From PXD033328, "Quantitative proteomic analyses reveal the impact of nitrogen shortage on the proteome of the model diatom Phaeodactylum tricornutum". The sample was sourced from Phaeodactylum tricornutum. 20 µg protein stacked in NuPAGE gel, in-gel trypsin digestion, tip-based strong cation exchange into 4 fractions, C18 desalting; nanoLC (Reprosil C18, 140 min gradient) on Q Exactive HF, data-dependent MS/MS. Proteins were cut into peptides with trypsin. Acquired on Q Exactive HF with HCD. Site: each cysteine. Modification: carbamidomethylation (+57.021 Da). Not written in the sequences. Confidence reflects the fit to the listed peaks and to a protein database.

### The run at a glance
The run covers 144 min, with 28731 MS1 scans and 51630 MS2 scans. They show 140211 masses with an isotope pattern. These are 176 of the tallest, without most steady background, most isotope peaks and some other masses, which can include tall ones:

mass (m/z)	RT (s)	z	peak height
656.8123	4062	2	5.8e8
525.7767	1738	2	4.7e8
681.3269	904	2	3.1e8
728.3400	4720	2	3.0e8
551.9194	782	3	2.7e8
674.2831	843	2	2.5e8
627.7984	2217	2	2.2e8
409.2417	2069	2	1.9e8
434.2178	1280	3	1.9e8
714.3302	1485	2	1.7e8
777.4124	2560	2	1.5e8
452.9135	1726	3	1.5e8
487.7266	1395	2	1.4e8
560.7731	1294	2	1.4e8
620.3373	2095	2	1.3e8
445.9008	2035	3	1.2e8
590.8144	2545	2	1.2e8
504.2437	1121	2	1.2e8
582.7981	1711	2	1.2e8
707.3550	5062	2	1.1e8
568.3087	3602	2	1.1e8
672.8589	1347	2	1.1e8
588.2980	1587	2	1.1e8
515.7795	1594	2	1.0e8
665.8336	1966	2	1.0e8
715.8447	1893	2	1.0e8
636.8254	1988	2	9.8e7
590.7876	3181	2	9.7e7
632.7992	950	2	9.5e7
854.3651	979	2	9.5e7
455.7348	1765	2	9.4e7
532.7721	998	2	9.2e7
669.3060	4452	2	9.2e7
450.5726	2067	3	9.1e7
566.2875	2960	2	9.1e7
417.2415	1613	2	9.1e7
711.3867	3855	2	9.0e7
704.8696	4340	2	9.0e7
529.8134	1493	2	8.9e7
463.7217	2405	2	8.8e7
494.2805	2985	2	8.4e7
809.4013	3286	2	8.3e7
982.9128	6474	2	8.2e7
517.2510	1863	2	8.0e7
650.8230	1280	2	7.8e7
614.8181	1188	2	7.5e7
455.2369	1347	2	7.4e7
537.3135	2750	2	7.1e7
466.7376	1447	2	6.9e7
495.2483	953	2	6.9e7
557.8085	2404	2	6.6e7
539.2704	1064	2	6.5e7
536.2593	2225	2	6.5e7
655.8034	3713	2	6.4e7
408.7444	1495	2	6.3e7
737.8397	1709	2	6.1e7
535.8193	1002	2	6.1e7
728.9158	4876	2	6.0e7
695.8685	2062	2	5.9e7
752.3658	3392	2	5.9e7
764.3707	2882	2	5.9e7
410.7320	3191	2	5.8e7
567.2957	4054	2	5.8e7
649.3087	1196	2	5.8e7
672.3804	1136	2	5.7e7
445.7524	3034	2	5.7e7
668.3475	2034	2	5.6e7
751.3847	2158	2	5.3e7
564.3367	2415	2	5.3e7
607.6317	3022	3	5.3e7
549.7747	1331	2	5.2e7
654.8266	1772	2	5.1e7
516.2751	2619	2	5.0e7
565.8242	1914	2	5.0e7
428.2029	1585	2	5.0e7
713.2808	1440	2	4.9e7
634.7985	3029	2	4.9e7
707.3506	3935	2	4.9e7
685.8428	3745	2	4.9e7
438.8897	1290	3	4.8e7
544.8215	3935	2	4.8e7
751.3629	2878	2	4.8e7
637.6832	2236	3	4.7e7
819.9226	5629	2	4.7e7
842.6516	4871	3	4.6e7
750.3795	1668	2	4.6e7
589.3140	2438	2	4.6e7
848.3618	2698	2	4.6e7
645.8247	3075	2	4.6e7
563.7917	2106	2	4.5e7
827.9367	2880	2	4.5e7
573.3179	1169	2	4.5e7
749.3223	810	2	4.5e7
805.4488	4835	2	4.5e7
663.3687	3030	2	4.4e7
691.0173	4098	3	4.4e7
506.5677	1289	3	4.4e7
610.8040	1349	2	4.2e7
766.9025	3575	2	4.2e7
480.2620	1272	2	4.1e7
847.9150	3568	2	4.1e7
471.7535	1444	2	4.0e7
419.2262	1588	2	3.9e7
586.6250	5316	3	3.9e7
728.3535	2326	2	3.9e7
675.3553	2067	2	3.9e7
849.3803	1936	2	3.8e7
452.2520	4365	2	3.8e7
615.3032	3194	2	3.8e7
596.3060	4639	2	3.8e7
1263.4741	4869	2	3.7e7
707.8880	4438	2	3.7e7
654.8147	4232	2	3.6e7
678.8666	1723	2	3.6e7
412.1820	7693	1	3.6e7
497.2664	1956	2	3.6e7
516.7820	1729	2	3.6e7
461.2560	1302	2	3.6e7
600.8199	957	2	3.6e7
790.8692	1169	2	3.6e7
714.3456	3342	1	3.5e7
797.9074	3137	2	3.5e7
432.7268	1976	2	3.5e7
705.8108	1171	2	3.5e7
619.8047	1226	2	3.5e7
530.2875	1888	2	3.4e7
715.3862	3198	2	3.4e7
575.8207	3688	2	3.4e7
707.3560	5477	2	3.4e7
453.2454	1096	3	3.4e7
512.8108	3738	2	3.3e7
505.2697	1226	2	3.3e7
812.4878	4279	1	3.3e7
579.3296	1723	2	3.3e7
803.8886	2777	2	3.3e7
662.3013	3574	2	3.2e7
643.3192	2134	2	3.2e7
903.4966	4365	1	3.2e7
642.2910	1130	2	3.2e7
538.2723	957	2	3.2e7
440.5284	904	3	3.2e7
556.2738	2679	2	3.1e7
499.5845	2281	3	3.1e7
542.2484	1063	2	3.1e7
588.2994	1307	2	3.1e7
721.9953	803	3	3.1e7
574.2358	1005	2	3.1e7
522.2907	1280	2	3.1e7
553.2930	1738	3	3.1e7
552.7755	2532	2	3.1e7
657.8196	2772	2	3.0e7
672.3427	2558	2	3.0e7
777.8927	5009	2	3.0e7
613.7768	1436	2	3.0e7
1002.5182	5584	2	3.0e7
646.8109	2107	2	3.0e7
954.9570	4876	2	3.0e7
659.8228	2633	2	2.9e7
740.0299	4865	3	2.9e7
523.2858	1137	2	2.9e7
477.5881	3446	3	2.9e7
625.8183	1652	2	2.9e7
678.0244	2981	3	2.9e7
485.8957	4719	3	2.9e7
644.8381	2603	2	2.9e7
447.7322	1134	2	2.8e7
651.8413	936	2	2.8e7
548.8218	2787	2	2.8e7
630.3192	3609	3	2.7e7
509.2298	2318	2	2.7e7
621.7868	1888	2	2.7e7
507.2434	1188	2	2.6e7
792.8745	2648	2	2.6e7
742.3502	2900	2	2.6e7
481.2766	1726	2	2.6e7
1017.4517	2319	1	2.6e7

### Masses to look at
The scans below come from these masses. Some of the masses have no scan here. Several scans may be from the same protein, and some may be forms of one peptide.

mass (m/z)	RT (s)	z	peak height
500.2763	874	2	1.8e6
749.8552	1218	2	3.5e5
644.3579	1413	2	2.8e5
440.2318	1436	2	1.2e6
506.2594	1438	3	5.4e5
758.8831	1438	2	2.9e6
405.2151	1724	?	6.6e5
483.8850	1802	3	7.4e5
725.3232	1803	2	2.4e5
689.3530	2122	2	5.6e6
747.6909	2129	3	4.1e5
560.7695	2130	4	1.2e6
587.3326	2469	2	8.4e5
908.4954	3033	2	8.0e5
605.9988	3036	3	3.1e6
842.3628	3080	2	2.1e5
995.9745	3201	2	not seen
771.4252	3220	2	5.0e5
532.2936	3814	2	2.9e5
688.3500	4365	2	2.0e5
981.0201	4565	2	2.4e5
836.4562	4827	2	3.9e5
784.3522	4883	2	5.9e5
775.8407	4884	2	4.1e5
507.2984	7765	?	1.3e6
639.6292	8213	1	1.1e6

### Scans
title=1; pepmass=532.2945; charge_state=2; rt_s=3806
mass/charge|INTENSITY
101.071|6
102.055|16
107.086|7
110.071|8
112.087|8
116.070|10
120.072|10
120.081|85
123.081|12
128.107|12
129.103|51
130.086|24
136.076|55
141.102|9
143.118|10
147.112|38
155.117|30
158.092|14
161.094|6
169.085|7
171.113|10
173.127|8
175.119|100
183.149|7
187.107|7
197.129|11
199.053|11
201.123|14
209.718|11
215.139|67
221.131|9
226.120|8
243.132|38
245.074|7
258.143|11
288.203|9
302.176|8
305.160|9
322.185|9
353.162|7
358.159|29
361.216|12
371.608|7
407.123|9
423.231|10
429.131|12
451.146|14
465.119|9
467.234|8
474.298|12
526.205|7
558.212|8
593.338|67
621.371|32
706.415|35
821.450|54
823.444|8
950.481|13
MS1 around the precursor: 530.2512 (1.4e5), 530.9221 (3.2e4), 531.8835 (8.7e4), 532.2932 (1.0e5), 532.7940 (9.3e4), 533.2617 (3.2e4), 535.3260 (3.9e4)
Suggested sequence: LEDIGITFR [almost certain, 99%]
Protein: ABC transporter domain-containing protein (PHATRDRAFT_50537, B7GEF1)
Fragment annotation:
ion	m/z
y(1)	175.119
imm F	120.081
a(2)	215.139
y(5)	593.338
y(7)	821.450
b(2)	243.132
y(6)	706.415
b(3)	358.159
imm E	102.055
y(1)-NH3	158.092
y(8)	950.481
internal IG-CO	143.118
internal IG	171.113
y(3)	423.231
y(2)	322.185
y(2)-NH3	305.160
y(8)-NH3++	467.234
imm R-NH3	112.087
internal ED	245.074

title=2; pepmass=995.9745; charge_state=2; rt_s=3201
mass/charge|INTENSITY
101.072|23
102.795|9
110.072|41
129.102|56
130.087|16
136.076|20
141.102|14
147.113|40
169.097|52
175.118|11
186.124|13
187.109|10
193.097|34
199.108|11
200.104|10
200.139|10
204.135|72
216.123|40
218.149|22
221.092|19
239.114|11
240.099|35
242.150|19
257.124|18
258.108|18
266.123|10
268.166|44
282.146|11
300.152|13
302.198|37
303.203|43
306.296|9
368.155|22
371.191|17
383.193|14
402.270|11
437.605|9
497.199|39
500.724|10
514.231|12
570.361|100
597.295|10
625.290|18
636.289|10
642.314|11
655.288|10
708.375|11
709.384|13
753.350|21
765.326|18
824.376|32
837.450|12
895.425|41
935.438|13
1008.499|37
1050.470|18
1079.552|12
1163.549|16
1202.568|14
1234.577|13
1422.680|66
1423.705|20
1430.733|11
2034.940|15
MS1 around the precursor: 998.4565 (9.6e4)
Suggested sequence: QQQELQAIDAVEDESSAK isolated at M+2 [highly likely, 95%]
Protein: ABC transporter domain-containing protein (PHATRDRAFT_50537, B7GEF1)
Fragment annotation:
ion	m/z
y(1)-H2O	129.102
y(1)	147.113
b(4)-NH3	497.199
b(2)-NH3	240.099
a(1)	101.072
b(3)-NH3	368.155
y(2)	218.149
y(7)	765.326
b(2)	257.124
y(10)	1050.470
internal QEL	371.191
y(1)-NH3	130.087
y(11)	1163.549
y(9)	935.438
y(12)	1234.577
b(4)	514.231
b(2)-H2O	239.114
y(6)	636.289
y(2)-H2O	200.139

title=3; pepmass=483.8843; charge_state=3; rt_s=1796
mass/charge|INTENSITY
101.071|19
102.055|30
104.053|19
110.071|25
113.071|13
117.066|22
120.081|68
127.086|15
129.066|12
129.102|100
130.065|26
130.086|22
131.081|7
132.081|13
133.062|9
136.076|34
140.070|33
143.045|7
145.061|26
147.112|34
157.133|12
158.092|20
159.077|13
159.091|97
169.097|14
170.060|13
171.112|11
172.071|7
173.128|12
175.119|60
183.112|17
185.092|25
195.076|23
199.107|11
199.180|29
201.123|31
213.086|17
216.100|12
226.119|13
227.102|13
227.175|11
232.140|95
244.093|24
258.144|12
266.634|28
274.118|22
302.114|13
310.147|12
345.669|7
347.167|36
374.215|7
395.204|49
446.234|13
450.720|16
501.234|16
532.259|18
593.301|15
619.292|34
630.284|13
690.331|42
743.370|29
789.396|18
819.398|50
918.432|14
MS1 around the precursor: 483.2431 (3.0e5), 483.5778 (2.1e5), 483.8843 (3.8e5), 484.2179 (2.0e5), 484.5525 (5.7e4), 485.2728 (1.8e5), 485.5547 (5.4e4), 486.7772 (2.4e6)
Suggested sequence: ETDWEVASHGYR [almost certain, 99%]
Protein: NodB homology domain-containing protein (PHATRDRAFT_40052, B7GAC5)
Fragment annotation:
ion	m/z
imm W	159.091
y(1)	175.119
y(3)	395.204
y(6)	690.331
imm Y	136.076
y(5)	619.292
a(1)	102.055
y(4)++	266.634
imm H	110.071
y(1)-NH3	158.092
y(4)	532.259
y(7)	789.396
b(2)-H2O	213.086
y(8)-H2O++	450.720
y(8)	918.432
y(5)++	310.147
internal VAS	258.144
y(6)++	345.669

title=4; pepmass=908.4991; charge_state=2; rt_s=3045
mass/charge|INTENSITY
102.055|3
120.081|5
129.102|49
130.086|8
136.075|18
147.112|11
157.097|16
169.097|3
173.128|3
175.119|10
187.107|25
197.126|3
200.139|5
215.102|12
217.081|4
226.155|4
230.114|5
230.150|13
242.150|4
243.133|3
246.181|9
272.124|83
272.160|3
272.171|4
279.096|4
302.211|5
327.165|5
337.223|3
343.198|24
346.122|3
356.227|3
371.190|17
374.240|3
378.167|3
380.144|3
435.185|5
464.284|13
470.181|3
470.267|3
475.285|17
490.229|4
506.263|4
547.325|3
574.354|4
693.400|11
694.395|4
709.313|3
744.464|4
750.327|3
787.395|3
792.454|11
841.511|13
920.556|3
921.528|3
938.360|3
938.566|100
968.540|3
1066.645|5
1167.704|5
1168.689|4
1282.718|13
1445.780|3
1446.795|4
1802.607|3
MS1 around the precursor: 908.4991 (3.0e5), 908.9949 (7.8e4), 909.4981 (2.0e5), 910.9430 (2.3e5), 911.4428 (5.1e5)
Suggested sequence: GVDVYDTKPPGLVTQVK [almost certain, 99%]
Protein: ABC transporter domain-containing protein (PHATRDRAFT_31433, B7FRB6)
Fragment annotation:
ion	m/z
y(9)	938.566
b(3)	272.124
a(2)	129.102
internal VD-CO	187.107
a(4)	343.198
imm Y	136.075
b(4)	371.190
y(4)	475.285
b(2)	157.097
internal PPGLV	464.284
internal TK	230.150
y(12)	1282.718
y(8)	841.511
internal VD	215.102
y(1)	147.112
y(2)	246.181
y(1)-NH3	130.086
internal TQ	230.114
y(11)	1167.704
y(10)	1066.645
internal KP	226.155
y(7)	744.464
y(5)	574.354
internal DT	217.081
y(13) isotope	1446.795
internal YD	279.096
b(7)	750.327
y(9)-H2O	920.556
y(13)	1445.780
internal DVY	378.167
y(9)-NH3	921.528
y(3)-H2O	356.227
internal YDT	380.144
y(3)	374.240

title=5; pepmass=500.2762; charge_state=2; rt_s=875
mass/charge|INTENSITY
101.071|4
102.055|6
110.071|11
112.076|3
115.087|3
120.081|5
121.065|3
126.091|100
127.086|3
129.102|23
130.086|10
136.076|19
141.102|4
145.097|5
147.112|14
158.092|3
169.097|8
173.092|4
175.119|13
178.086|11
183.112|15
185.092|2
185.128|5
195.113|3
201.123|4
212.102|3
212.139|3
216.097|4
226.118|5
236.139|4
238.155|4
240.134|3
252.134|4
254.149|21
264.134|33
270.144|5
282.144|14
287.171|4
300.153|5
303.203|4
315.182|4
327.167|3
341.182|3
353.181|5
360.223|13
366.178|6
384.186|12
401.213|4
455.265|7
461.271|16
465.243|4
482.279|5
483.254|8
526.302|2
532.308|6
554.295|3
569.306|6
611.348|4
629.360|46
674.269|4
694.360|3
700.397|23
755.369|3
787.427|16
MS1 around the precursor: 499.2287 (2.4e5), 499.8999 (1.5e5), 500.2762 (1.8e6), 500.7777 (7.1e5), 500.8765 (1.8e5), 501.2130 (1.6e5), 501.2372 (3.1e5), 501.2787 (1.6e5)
Suggested sequence: no peptide assigned

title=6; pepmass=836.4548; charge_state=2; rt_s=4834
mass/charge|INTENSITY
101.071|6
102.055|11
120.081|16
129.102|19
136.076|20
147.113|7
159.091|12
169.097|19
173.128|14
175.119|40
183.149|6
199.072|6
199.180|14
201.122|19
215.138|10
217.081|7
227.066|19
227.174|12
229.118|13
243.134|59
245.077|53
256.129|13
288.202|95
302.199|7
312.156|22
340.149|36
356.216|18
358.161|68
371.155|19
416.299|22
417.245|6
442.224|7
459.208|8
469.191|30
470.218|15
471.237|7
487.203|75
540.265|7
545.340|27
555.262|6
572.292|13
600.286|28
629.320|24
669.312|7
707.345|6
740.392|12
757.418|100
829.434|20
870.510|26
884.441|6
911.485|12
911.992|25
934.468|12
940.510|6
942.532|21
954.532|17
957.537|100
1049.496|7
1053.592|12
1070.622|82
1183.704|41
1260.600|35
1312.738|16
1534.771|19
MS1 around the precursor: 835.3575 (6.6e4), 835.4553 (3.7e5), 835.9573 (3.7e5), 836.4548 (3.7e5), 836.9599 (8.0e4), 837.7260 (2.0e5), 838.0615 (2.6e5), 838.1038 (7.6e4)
Suggested sequence: LDETIGKHGIYNLAK [about even, 50%]
Protein: TATA-binding protein interacting (TIP20) domain-containing protein (PTTT1_LOCUS8438, A0A8J9X1Z0), if the peptide is right
Fragment annotation:
ion	m/z
b(3)	358.161
b(3)-H2O	340.149
b(6)	629.320
imm Y	136.076
y(1)-H2O	129.102
a(2)	201.122
b(2)	229.118
b(5)	572.292
b(9)-NH3	934.468
imm E	102.055
b(4)	459.208
internal HGIY	471.237
y(1)	147.113
Likely interfering peptide: EDLEIISIPDELRK, 2+, precursor 835.45. Ions: b(2) 245.077, y(3) 416.299, b(4) 487.203, y(4) 545.340, b(5) 600.286, y(6) 757.418, y(8) 957.537, y(9) 1070.622, y(10) 1183.704, y(11) 1312.738

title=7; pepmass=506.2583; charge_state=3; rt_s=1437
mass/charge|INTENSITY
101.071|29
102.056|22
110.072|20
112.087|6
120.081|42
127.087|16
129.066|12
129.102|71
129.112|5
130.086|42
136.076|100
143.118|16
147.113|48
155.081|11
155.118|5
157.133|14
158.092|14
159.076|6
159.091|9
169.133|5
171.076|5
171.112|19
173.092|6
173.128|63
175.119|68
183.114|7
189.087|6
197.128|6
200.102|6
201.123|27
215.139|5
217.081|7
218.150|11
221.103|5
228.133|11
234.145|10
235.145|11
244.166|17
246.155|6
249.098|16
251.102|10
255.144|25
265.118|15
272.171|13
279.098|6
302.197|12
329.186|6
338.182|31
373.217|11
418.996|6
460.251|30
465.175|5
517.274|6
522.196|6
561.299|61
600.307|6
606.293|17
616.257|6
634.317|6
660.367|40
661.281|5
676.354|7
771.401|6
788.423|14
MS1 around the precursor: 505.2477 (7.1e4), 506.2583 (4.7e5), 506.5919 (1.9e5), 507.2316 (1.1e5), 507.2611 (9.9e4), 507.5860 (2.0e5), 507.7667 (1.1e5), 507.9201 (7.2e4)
Suggested sequence: VAQDDSLQVTSTPR [almost certain, 99%]
Protein: ABC transporter domain-containing protein (PHATRDRAFT_31433, B7FRB6)
Fragment annotation:
ion	m/z
y(1)	175.119
y(5)	561.299
y(6)	660.367
y(4)	460.251
imm Q	101.071
y(2)-NH3	255.144
b(2)	171.112
a(2)	143.118
y(7)	788.423
y(1)-NH3	158.092
y(2)	272.171
y(3)	373.217
imm R-NH3	112.087
b(6)	616.257
y(7)-NH3	771.401
imm R	129.112

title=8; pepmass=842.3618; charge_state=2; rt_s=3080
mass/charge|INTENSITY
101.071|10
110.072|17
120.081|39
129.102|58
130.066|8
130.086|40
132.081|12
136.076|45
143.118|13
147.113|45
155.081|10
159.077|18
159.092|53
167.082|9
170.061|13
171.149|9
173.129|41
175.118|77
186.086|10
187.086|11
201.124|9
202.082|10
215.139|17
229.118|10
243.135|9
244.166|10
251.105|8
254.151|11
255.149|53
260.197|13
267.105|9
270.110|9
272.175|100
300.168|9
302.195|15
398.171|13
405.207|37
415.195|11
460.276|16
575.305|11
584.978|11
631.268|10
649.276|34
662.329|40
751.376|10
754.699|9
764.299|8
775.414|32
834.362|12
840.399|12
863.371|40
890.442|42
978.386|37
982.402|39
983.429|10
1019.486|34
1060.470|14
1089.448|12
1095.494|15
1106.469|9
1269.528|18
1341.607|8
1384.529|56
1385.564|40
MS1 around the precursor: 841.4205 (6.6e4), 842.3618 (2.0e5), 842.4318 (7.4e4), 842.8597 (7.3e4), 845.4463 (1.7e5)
Suggested sequence: WIDYQDVDEDTER [almost certain, 99%]
Protein: NodB homology domain-containing protein (PHATRDRAFT_40052, B7GAC5)
Fragment annotation:
ion	m/z
a(2)	272.175
y(1)	175.118
y(11)	1384.529
imm W	159.092
imm Y	136.076
y(7)	863.371
y(3)	405.207
y(8)	978.386
y(5)	649.276
y(10)	1269.528
y(9)-NH3	1089.448
b(3)	415.195
y(5)-H2O	631.268
imm Q	101.071
y(9)	1106.469
b(2)	300.168
y(6)	764.299

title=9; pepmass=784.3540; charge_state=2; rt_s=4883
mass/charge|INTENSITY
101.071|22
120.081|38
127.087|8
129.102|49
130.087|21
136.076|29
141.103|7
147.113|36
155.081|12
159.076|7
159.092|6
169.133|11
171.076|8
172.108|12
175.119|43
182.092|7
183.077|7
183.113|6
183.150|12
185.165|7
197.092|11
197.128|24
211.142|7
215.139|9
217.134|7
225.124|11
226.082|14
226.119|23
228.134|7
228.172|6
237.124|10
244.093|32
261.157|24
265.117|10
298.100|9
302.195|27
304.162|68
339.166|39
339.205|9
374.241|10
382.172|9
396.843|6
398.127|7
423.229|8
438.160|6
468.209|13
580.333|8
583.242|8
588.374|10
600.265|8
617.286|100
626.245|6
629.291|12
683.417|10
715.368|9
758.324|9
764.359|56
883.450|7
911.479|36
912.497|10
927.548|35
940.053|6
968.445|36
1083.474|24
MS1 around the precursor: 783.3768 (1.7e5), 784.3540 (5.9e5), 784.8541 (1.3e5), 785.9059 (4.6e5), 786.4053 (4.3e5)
Suggested sequence: QLNEDGFFPTDER [almost certain, 99%]
Protein: ABC transporter domain-containing protein (PHATRDRAFT_31433, B7FRB6)
Fragment annotation:
ion	m/z
y(5)	617.286
y(2)	304.162
y(6)	764.359
y(1)	175.119
b(3)-NH3	339.166
imm F	120.081
y(8)	968.445
internal NE	244.093
y(9)	1083.474
a(1)	101.071
internal NE-H2O	226.082
b(4)-NH3	468.209
b(2)-NH3	225.124
b(5)	600.265
b(5)-NH3	583.242
internal LN	228.134

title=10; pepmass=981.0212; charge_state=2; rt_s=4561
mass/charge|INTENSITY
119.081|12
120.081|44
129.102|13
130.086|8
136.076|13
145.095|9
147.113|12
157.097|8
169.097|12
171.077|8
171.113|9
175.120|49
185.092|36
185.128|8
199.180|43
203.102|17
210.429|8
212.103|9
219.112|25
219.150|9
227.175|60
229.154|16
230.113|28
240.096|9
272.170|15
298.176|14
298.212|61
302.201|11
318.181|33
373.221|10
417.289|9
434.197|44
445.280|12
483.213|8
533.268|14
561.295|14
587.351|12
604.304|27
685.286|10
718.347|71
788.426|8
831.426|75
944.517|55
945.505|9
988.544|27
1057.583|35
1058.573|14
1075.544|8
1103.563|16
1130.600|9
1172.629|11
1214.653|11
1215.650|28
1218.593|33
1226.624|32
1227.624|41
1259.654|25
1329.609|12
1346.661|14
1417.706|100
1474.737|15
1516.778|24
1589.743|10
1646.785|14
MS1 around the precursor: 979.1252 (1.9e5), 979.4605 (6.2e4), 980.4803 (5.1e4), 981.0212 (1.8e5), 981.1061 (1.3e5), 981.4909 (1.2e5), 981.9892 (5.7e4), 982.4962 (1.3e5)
Against scan 7, the neutral mass is about 444.27 Da heavier. Shared peaks include that scan's y(1), y(2), y(3), y(5) and y(7).
Suggested sequence: LIAFVAQDDSLQVTSTPR [almost certain, 99%]
Protein: ABC transporter domain-containing protein (PHATRDRAFT_31433, B7FRB6)
Fragment annotation:
ion	m/z
y(13)	1417.706
b(3)	298.212
b(2)	227.175
y(1)	175.120
imm F	120.081
a(2)	199.180
y(11)	1218.593
internal AFV	318.181
y(9)	988.544
y(14)	1516.778
y(10)	1103.563
y(2)	272.170
y(5)	561.295
y(12)	1346.661
y(15)-NH3	1646.785
b(4)	445.280
y(12)-NH3	1329.609
y(3)	373.221
a(4)	417.289
y(7)	788.426

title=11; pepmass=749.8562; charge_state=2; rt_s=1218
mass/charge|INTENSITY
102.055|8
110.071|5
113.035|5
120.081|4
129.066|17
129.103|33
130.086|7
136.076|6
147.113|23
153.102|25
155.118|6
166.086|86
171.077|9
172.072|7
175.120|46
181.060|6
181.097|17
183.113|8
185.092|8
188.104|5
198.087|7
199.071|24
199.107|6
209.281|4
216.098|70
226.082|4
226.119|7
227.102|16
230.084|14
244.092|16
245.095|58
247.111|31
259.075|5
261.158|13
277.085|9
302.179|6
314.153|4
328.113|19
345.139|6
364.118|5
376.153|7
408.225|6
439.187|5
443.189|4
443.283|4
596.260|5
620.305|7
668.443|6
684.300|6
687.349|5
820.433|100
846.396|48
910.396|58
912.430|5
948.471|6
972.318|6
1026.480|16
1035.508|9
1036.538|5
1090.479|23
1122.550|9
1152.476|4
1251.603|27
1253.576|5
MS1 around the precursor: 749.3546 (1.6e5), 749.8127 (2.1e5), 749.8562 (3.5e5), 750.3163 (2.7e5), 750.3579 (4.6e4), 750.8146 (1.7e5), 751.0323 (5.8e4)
Suggested sequence: VM[+15.9949]ESSQPGYQSLR isolated at M+1 [almost certain, 99%]
Protein: ABC transporter domain-containing protein (PHATRDRAFT_50537, B7GEF1)
Fragment annotation:
ion	m/z
y(7)	820.433
y(1)	175.120
b(2)	247.111
y(11)	1251.603
y(10)	1122.550
y(9)	1035.508
imm E	102.055
b(2)-CH4SO	183.113
b(3)	376.153
y(8)	948.471
imm Y	136.076
internal M[+15.9949]ES	364.118

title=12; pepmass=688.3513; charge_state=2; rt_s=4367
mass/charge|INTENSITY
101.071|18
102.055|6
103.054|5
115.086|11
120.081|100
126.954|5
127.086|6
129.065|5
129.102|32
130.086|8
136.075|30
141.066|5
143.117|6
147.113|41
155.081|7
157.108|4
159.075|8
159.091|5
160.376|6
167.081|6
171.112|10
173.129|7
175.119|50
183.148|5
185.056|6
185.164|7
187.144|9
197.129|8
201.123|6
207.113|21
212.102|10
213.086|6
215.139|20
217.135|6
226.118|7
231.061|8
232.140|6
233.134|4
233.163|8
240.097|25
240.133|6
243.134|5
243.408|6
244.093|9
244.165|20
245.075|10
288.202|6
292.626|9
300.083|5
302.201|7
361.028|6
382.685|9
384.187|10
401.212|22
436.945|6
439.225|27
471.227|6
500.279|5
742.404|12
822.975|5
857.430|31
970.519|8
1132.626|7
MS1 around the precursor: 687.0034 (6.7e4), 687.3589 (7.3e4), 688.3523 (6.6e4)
Suggested sequence: QEFIDELVPER isolated at M+1 [almost certain, 99%]
Protein: ABC transporter domain-containing protein (PHATRDRAFT_50537, B7GEF1)
Fragment annotation:
ion	m/z
imm F	120.081
y(1)	175.119
y(7)	857.430
b(2)-H2O	240.097
y(3)	401.212
a(1)	101.071
y(6)	742.404
y(3)-NH3	384.187
y(8)	970.519
imm E	102.055
y(4)	500.279
y(1)-H2O	157.108

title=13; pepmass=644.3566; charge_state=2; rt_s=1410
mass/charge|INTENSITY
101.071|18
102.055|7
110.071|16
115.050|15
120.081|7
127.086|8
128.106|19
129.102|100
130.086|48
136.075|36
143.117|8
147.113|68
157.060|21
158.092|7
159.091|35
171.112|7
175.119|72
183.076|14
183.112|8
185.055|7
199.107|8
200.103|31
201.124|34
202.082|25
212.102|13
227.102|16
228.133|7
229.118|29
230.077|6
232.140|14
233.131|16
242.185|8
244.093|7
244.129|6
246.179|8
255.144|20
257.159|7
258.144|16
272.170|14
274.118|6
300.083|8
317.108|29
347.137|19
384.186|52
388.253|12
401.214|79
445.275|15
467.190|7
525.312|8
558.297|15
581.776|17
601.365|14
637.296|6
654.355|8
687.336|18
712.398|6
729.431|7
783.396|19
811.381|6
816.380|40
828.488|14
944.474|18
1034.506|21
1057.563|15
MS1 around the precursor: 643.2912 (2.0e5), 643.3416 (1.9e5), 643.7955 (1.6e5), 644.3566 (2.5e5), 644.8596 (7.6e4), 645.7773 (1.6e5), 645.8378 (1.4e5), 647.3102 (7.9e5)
Suggested sequence: AQM[+15.9949]IVQGVAVQK [almost certain, 99%]
Protein: Thioesterase (PTTT1_LOCUS45329, A0A8J9T4M8)
Fragment annotation:
ion	m/z
y(1)-H2O	129.102
y(1)	147.113
y(1)-NH3	130.086
b(2)	200.103
b(3)	347.137
imm Q	101.071
y(2)-NH3	258.144
y(4)	445.275
b(2)-NH3	183.076
y(8)	828.488
y(6)	601.365
y(2)-H2O	257.159
y(7)	729.431
y(7)-NH3	712.398

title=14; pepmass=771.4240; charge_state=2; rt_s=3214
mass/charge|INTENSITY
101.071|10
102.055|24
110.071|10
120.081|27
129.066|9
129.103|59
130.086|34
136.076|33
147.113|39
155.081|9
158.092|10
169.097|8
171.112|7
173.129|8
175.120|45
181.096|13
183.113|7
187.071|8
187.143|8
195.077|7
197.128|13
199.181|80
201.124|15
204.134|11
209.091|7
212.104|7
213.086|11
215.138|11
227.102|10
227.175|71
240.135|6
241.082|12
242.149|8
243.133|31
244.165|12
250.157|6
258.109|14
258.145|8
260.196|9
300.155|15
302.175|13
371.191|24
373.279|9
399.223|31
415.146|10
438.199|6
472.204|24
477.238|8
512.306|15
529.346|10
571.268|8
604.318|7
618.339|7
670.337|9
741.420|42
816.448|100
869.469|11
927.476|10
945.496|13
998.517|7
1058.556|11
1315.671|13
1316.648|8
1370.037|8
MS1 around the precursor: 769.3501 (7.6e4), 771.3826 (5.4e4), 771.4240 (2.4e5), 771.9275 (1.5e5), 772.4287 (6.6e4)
Suggested sequence: ILAGELEPTTGDVVK [highly likely, 90%]
Protein: ABC transporter domain-containing protein (PHATRDRAFT_50537, B7GEF1)
Fragment annotation:
ion	m/z
y(8)	816.448
a(2)	199.181
b(2)	227.175
y(1)-H2O	129.103
y(1)	147.113
y(1)-NH3	130.086
imm E	102.055
internal PTTGD	472.204
internal LAGE	371.191
internal GEL	300.155
internal AGE	258.109
y(13)	1315.671
y(9)	945.496
y(10)	1058.556
y(9)-H2O	927.476
internal PTTGDV	571.268
internal LAG	242.149
y(6)	618.339

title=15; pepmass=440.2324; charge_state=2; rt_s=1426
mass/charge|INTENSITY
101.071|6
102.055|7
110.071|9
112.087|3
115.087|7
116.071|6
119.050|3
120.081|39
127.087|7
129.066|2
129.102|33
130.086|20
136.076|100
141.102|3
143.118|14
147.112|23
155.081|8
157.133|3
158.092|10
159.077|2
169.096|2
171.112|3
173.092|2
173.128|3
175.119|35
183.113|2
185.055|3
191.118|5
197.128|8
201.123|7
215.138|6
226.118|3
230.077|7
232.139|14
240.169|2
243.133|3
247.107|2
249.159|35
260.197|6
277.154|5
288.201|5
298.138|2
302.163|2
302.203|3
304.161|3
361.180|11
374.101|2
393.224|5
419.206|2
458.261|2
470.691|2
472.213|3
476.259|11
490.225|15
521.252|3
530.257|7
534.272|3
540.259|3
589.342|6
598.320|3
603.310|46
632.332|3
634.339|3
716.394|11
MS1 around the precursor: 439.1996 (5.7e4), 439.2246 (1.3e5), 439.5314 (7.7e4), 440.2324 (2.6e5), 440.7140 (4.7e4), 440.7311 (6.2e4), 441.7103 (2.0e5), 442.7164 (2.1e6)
Suggested sequence: YLIEEGR [almost certain, 99%]
Protein: NodB homology domain-containing protein (PHATRDRAFT_40052, B7GAC5)
Fragment annotation:
ion	m/z
imm Y	136.076
y(5)	603.310
y(1)	175.119
a(2)	249.159
y(4)	490.225
y(2)	232.139
y(3)	361.180
y(6)	716.394
y(1)-NH3	158.092
imm E	102.055
internal IE-CO	215.138
b(2)	277.154
internal IE	243.133
y(4)-H2O	472.213
imm R-NH3	112.087

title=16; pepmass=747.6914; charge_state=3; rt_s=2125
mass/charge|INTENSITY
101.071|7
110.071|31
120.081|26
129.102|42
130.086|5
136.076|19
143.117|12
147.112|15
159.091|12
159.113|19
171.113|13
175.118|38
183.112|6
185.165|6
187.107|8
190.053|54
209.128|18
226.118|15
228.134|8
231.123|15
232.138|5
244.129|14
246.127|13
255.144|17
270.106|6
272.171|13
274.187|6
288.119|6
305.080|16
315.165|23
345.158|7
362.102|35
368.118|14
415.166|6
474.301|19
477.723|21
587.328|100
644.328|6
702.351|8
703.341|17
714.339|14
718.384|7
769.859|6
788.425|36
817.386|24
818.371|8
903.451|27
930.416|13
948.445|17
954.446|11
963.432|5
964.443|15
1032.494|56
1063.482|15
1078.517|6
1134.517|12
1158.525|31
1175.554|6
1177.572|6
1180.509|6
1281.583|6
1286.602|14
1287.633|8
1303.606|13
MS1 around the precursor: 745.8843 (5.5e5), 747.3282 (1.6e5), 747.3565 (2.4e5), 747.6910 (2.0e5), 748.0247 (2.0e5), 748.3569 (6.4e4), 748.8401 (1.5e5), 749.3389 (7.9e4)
Suggested sequence: VLDRDDSELDKHDDPFAPR isolated at M+1 [almost certain, 99%]
Protein: ABC transporter domain-containing protein (PHATRDRAFT_31433, B7FRB6)
Fragment annotation:
ion	m/z
y(5)	587.328
y(1)	175.118
b(10)	1158.525
imm H	110.071
imm F	120.081
y(7)	817.386
y(8)++	477.723
b(12)-H2O++	703.341
y(2)-NH3	255.144
internal HDD	368.118
b(11)	1286.602
b(6)	714.339
b(8)	930.416
y(2)	272.171
y(8)	954.446
y(6)	702.351
b(14)-H2O++	818.371
a(2)	185.165
b(13)++	769.859

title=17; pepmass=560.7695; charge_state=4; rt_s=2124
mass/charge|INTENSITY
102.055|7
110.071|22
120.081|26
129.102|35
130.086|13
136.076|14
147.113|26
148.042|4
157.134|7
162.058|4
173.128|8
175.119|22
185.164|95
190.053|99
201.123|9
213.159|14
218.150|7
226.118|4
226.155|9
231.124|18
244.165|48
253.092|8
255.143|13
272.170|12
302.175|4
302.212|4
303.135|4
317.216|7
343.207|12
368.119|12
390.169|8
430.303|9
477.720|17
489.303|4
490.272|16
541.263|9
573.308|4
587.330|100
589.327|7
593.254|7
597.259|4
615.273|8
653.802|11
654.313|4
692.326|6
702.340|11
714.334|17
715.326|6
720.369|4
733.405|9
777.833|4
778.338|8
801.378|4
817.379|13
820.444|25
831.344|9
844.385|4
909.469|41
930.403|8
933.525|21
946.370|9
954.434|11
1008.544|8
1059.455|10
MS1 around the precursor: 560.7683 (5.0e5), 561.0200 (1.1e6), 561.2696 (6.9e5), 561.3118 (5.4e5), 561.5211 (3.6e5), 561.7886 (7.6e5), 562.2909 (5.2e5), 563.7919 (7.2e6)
Suggested sequence: VLDRDDSELDKHDDPFAPR [almost certain, 99%]
Protein: ABC transporter domain-containing protein (PHATRDRAFT_31433, B7FRB6)
Fragment annotation:
ion	m/z
y(5)	587.330
a(2)	185.164
imm F	120.081
y(1)	175.119
imm H	110.071
b(6)	714.334
y(8)++	477.720
y(4)	490.272
b(2)	213.159
y(7)	817.379
y(2)-NH3	255.143
y(2)	272.170
y(3)	343.207
internal HDD	368.119
y(6)	702.340
y(8)	954.434
b(8)	930.403
internal HD	253.092
imm E	102.055
b(7)	801.378

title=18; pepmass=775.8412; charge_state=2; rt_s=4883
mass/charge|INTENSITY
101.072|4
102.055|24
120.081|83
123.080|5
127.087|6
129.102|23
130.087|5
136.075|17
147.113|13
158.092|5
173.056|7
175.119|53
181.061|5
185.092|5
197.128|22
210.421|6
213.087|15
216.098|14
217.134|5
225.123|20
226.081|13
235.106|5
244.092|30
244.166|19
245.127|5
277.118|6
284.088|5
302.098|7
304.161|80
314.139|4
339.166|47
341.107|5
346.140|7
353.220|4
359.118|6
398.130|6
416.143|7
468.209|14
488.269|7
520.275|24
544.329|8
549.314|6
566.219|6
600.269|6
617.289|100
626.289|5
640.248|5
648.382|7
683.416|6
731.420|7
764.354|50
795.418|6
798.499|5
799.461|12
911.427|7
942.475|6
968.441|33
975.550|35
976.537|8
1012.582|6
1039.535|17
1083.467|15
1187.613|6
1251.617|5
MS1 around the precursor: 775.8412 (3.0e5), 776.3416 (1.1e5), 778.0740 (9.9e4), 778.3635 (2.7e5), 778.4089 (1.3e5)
Relative to scan 9, the neutral mass is about 17.03 Da lighter. Shared peaks include that scan's y(1), y(2), y(5), y(6), y(8) and y(9).
Suggested sequence: [-17.0265]-QLNEDGFFPTDER [almost certain, 99%]
Protein: ABC transporter domain-containing protein (PHATRDRAFT_31433, B7FRB6)
Fragment annotation:
ion	m/z
y(5)	617.289
imm F	120.081
y(2)	304.161
y(1)	175.119
y(6)	764.354
b(3)	339.166
y(8)	968.441
internal NE	244.092
imm E	102.055
a(2)	197.128
b(2)	225.123
y(9)	1083.467
internal NE-CO	216.098
b(4)	468.209
internal NE-H2O	226.081
internal EDG	302.098
internal DG	173.056
y(7)	911.427
internal NEDG	416.143
internal NED	359.118
y(5)-NH3	600.269
internal NED-H2O	341.107
y(1)-NH3	158.092
internal FP-CO	217.134
internal FP	245.127
internal EDG-H2O	284.088
b(6)	640.248
imm Q	101.072

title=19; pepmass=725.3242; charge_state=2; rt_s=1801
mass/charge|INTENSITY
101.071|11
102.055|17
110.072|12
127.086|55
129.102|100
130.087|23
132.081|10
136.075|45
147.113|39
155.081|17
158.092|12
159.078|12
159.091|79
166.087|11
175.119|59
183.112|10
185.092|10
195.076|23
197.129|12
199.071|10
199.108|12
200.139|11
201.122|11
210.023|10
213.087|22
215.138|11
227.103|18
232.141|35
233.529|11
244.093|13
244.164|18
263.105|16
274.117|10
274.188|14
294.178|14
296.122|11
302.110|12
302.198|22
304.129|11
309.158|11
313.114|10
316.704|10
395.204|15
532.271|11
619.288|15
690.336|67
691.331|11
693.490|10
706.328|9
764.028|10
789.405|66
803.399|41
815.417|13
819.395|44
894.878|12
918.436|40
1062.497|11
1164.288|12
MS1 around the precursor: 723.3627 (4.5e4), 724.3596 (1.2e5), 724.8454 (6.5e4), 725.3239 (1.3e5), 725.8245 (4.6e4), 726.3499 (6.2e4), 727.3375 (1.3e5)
Same neutral mass as scan 3, in a different charge state and at about the same time. Recurring here: scan 3's y(1), y(3), y(4), y(5), y(6), y(7) and y(8).
Suggested sequence: ETDWEVASHGYR [almost certain, 99%]
Protein: NodB homology domain-containing protein (PHATRDRAFT_40052, B7GAC5)
Fragment annotation:
ion	m/z
imm W	159.091
y(6)	690.336
y(7)	789.405
y(1)	175.119
imm Y	136.075
y(8)	918.436
b(2)-H2O	213.087
a(1)	102.055
y(3)	395.204
y(5)	619.288
imm H	110.072
y(1)-NH3	158.092
y(4)	532.271

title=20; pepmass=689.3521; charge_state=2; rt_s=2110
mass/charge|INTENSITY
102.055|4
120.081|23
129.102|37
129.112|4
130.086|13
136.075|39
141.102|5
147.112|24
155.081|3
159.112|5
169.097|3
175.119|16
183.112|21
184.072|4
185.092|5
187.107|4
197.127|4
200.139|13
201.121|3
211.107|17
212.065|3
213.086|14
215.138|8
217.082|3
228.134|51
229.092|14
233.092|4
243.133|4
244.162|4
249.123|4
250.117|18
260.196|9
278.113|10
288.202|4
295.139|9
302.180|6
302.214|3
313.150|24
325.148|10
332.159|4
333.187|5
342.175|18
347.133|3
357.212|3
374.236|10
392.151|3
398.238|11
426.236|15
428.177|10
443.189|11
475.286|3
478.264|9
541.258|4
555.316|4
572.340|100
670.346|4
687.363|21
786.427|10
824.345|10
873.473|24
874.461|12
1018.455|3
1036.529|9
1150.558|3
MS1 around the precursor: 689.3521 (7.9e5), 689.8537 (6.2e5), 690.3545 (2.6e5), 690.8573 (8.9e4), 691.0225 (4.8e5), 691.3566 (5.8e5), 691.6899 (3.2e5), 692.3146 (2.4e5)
Suggested sequence: LNNYSVDPTNIK [almost certain, 99%]
Protein: ABC transporter domain-containing protein (PHATRDRAFT_31433, B7FRB6)
Fragment annotation:
ion	m/z
y(5)	572.340
b(2)	228.134
imm Y	136.075
y(1)-H2O	129.102
y(1)	147.112
y(8)	873.473
internal PTN	313.150
y(6)	687.363
b(3)	342.175
internal NY-CO	250.117
b(2)-NH3	211.107
internal PTNI	426.236
internal NN	229.092
internal DP	213.086
a(2)	200.139
y(1)-NH3	130.086
y(3)	374.236
internal NY	278.113
b(3)-NH3	325.148
y(7)	786.427
internal DPTN	428.177
internal PTN-H2O	295.139
y(2)	260.196
y(9)	1036.529
internal DP-CO	185.092
internal SV-CO	159.112
y(5)-NH3	555.316
internal SV	187.107
y(6)-NH3	670.346
y(3)-NH3	357.212
y(10)	1150.558
internal SV-H2O	169.097
y(4)	475.286

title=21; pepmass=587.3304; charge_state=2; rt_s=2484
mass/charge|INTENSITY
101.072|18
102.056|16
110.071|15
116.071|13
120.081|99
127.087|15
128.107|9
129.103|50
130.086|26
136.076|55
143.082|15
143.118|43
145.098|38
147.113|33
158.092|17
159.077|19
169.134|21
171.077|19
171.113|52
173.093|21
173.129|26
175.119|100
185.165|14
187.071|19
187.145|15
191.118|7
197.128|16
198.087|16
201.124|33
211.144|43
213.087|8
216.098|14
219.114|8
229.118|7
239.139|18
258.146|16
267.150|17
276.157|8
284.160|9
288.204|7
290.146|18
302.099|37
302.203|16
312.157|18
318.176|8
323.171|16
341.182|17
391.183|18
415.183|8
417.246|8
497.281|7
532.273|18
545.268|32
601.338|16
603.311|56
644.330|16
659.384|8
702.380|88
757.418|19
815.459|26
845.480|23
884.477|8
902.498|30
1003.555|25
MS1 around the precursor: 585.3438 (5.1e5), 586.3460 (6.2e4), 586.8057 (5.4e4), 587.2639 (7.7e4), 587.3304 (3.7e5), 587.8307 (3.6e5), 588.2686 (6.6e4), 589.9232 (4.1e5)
Suggested sequence: VATSIVAIEDR [almost certain, 99%]
Protein: ABC transporter domain-containing protein (PHATRDRAFT_50537, B7GEF1)
Fragment annotation:
ion	m/z
y(1)	175.119
y(6)	702.380
y(5)	603.311
b(2)	171.113
a(2)	143.118
y(8)	902.498
y(7)	815.459
y(2)	290.146
y(4)	532.273
y(1)-NH3	158.092
b(4)-H2O	341.182
imm E	102.056
y(8)-H2O	884.477

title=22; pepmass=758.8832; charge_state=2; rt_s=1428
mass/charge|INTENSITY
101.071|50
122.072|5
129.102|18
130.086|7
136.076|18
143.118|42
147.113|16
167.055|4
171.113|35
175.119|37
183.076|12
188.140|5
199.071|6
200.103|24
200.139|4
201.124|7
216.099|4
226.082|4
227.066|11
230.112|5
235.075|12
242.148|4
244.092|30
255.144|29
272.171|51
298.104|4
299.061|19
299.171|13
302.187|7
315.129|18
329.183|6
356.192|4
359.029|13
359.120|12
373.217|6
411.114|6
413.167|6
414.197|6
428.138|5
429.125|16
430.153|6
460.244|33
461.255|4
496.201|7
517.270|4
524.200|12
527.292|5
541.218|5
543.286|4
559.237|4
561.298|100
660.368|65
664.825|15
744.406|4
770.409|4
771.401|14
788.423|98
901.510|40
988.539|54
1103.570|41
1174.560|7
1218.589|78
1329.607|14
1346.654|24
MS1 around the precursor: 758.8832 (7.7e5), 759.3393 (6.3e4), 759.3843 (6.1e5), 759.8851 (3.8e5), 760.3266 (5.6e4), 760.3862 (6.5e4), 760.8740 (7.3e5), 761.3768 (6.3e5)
The same neutral mass as scan 7, at another charge and at about the same time. The peaks in common include that scan's b(2), y(1), y(2), y(3), y(4), y(5), y(6) and y(7).
Suggested sequence: VAQDDSLQVTSTPR [almost certain, 99%]
Protein: ABC transporter domain-containing protein (PHATRDRAFT_31433, B7FRB6)
Fragment annotation:
ion	m/z
y(5)	561.298
y(7)	788.423
y(11)	1218.589
y(6)	660.368
y(9)	988.539
y(2)	272.171
imm Q	101.071
a(2)	143.118
y(10)	1103.570
y(8)	901.510
y(1)	175.119
b(2)	171.113
y(4)	460.244
internal QD	244.092
y(2)-NH3	255.144
internal AQ	200.103
y(12)	1346.654
internal AQD	315.129
y(12)-H2O++	664.825
y(7)-NH3	771.401
b(3)	299.171
internal QDD	359.120
internal SL	201.124
internal AQDD	430.153
y(3)	373.217
internal SLQ	329.183
b(4)	414.197
internal LQ	242.148
y(7)-H2O	770.409
y(3)-NH3	356.192
y(5)-H2O	543.286
internal QD-CO	216.099

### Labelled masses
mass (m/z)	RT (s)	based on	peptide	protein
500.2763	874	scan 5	unlabelled	-
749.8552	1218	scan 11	VM[+15.9949]ESSQPGYQSLR isolated at M+1	ABC transporter domain-containing protein (B7GEF1)
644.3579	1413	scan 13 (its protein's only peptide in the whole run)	AQM[+15.9949]IVQGVAVQK	Thioesterase (A0A8J9T4M8) (rests on one peptide)
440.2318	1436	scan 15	YLIEEGR	NodB homology domain-containing protein (B7GAC5)
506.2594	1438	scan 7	VAQDDSLQVTSTPR	ABC transporter domain-containing protein (B7FRB6)
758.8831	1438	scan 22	VAQDDSLQVTSTPR	ABC transporter domain-containing protein (B7FRB6)
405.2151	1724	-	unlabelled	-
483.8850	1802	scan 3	ETDWEVASHGYR	NodB homology domain-containing protein (B7GAC5)
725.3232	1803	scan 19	ETDWEVASHGYR	NodB homology domain-containing protein (B7GAC5)
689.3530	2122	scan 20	LNNYSVDPTNIK	ABC transporter domain-containing protein (B7FRB6)
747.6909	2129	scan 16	VLDRDDSELDKHDDPFAPR isolated at M+1	ABC transporter domain-containing protein (B7FRB6)
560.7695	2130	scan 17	VLDRDDSELDKHDDPFAPR	ABC transporter domain-containing protein (B7FRB6)
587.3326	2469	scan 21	VATSIVAIEDR	ABC transporter domain-containing protein (B7GEF1)
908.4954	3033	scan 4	GVDVYDTKPPGLVTQVK	ABC transporter domain-containing protein (B7FRB6)
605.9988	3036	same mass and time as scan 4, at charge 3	GVDVYDTKPPGLVTQVK	ABC transporter domain-containing protein (B7FRB6)
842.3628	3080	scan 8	WIDYQDVDEDTER	NodB homology domain-containing protein (B7GAC5)
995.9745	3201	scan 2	QQQELQAIDAVEDESSAK isolated at M+2	ABC transporter domain-containing protein (B7GEF1)
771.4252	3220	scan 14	ILAGELEPTTGDVVK	ABC transporter domain-containing protein (B7GEF1)
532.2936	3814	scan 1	LEDIGITFR	ABC transporter domain-containing protein (B7GEF1)
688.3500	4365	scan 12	QEFIDELVPER isolated at M+1	ABC transporter domain-containing protein (B7GEF1)
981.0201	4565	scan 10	LIAFVAQDDSLQVTSTPR	ABC transporter domain-containing protein (B7FRB6)
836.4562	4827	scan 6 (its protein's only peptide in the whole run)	LDETIGKHGIYNLAK (uncertain)	TATA-binding protein interacting (TIP20) domain-containing protein (A0A8J9X1Z0), if the peptide is right (rests on one peptide)
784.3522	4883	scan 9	QLNEDGFFPTDER	ABC transporter domain-containing protein (B7FRB6)
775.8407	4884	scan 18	[-17.0265]-QLNEDGFFPTDER	ABC transporter domain-containing protein (B7FRB6)
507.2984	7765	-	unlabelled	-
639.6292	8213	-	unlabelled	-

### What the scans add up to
- Scans 1, 2, 11, 12, 14 and 21: 6 peptides of ABC transporter domain-containing protein (PHATRDRAFT_50537, B7GEF1). These scans cover residues 100-117, 266-287, 321-335, 347-357 and 793-803 of its 879 residues.
- Scans 3, 8, 15 and 19: 3 peptides of NodB homology domain-containing protein (PHATRDRAFT_40052, B7GAC5). These scans cover residues 133-157 and 281-287 of its 377 residues.
- Scans 4, 7, 9, 10, 16, 17, 18, 20 and 22: 6 peptides of ABC transporter domain-containing protein (PHATRDRAFT_31433, B7FRB6). These scans cover residues 28-46, 120-131, 135-152, 320-332 and 358-374 of its 641 residues.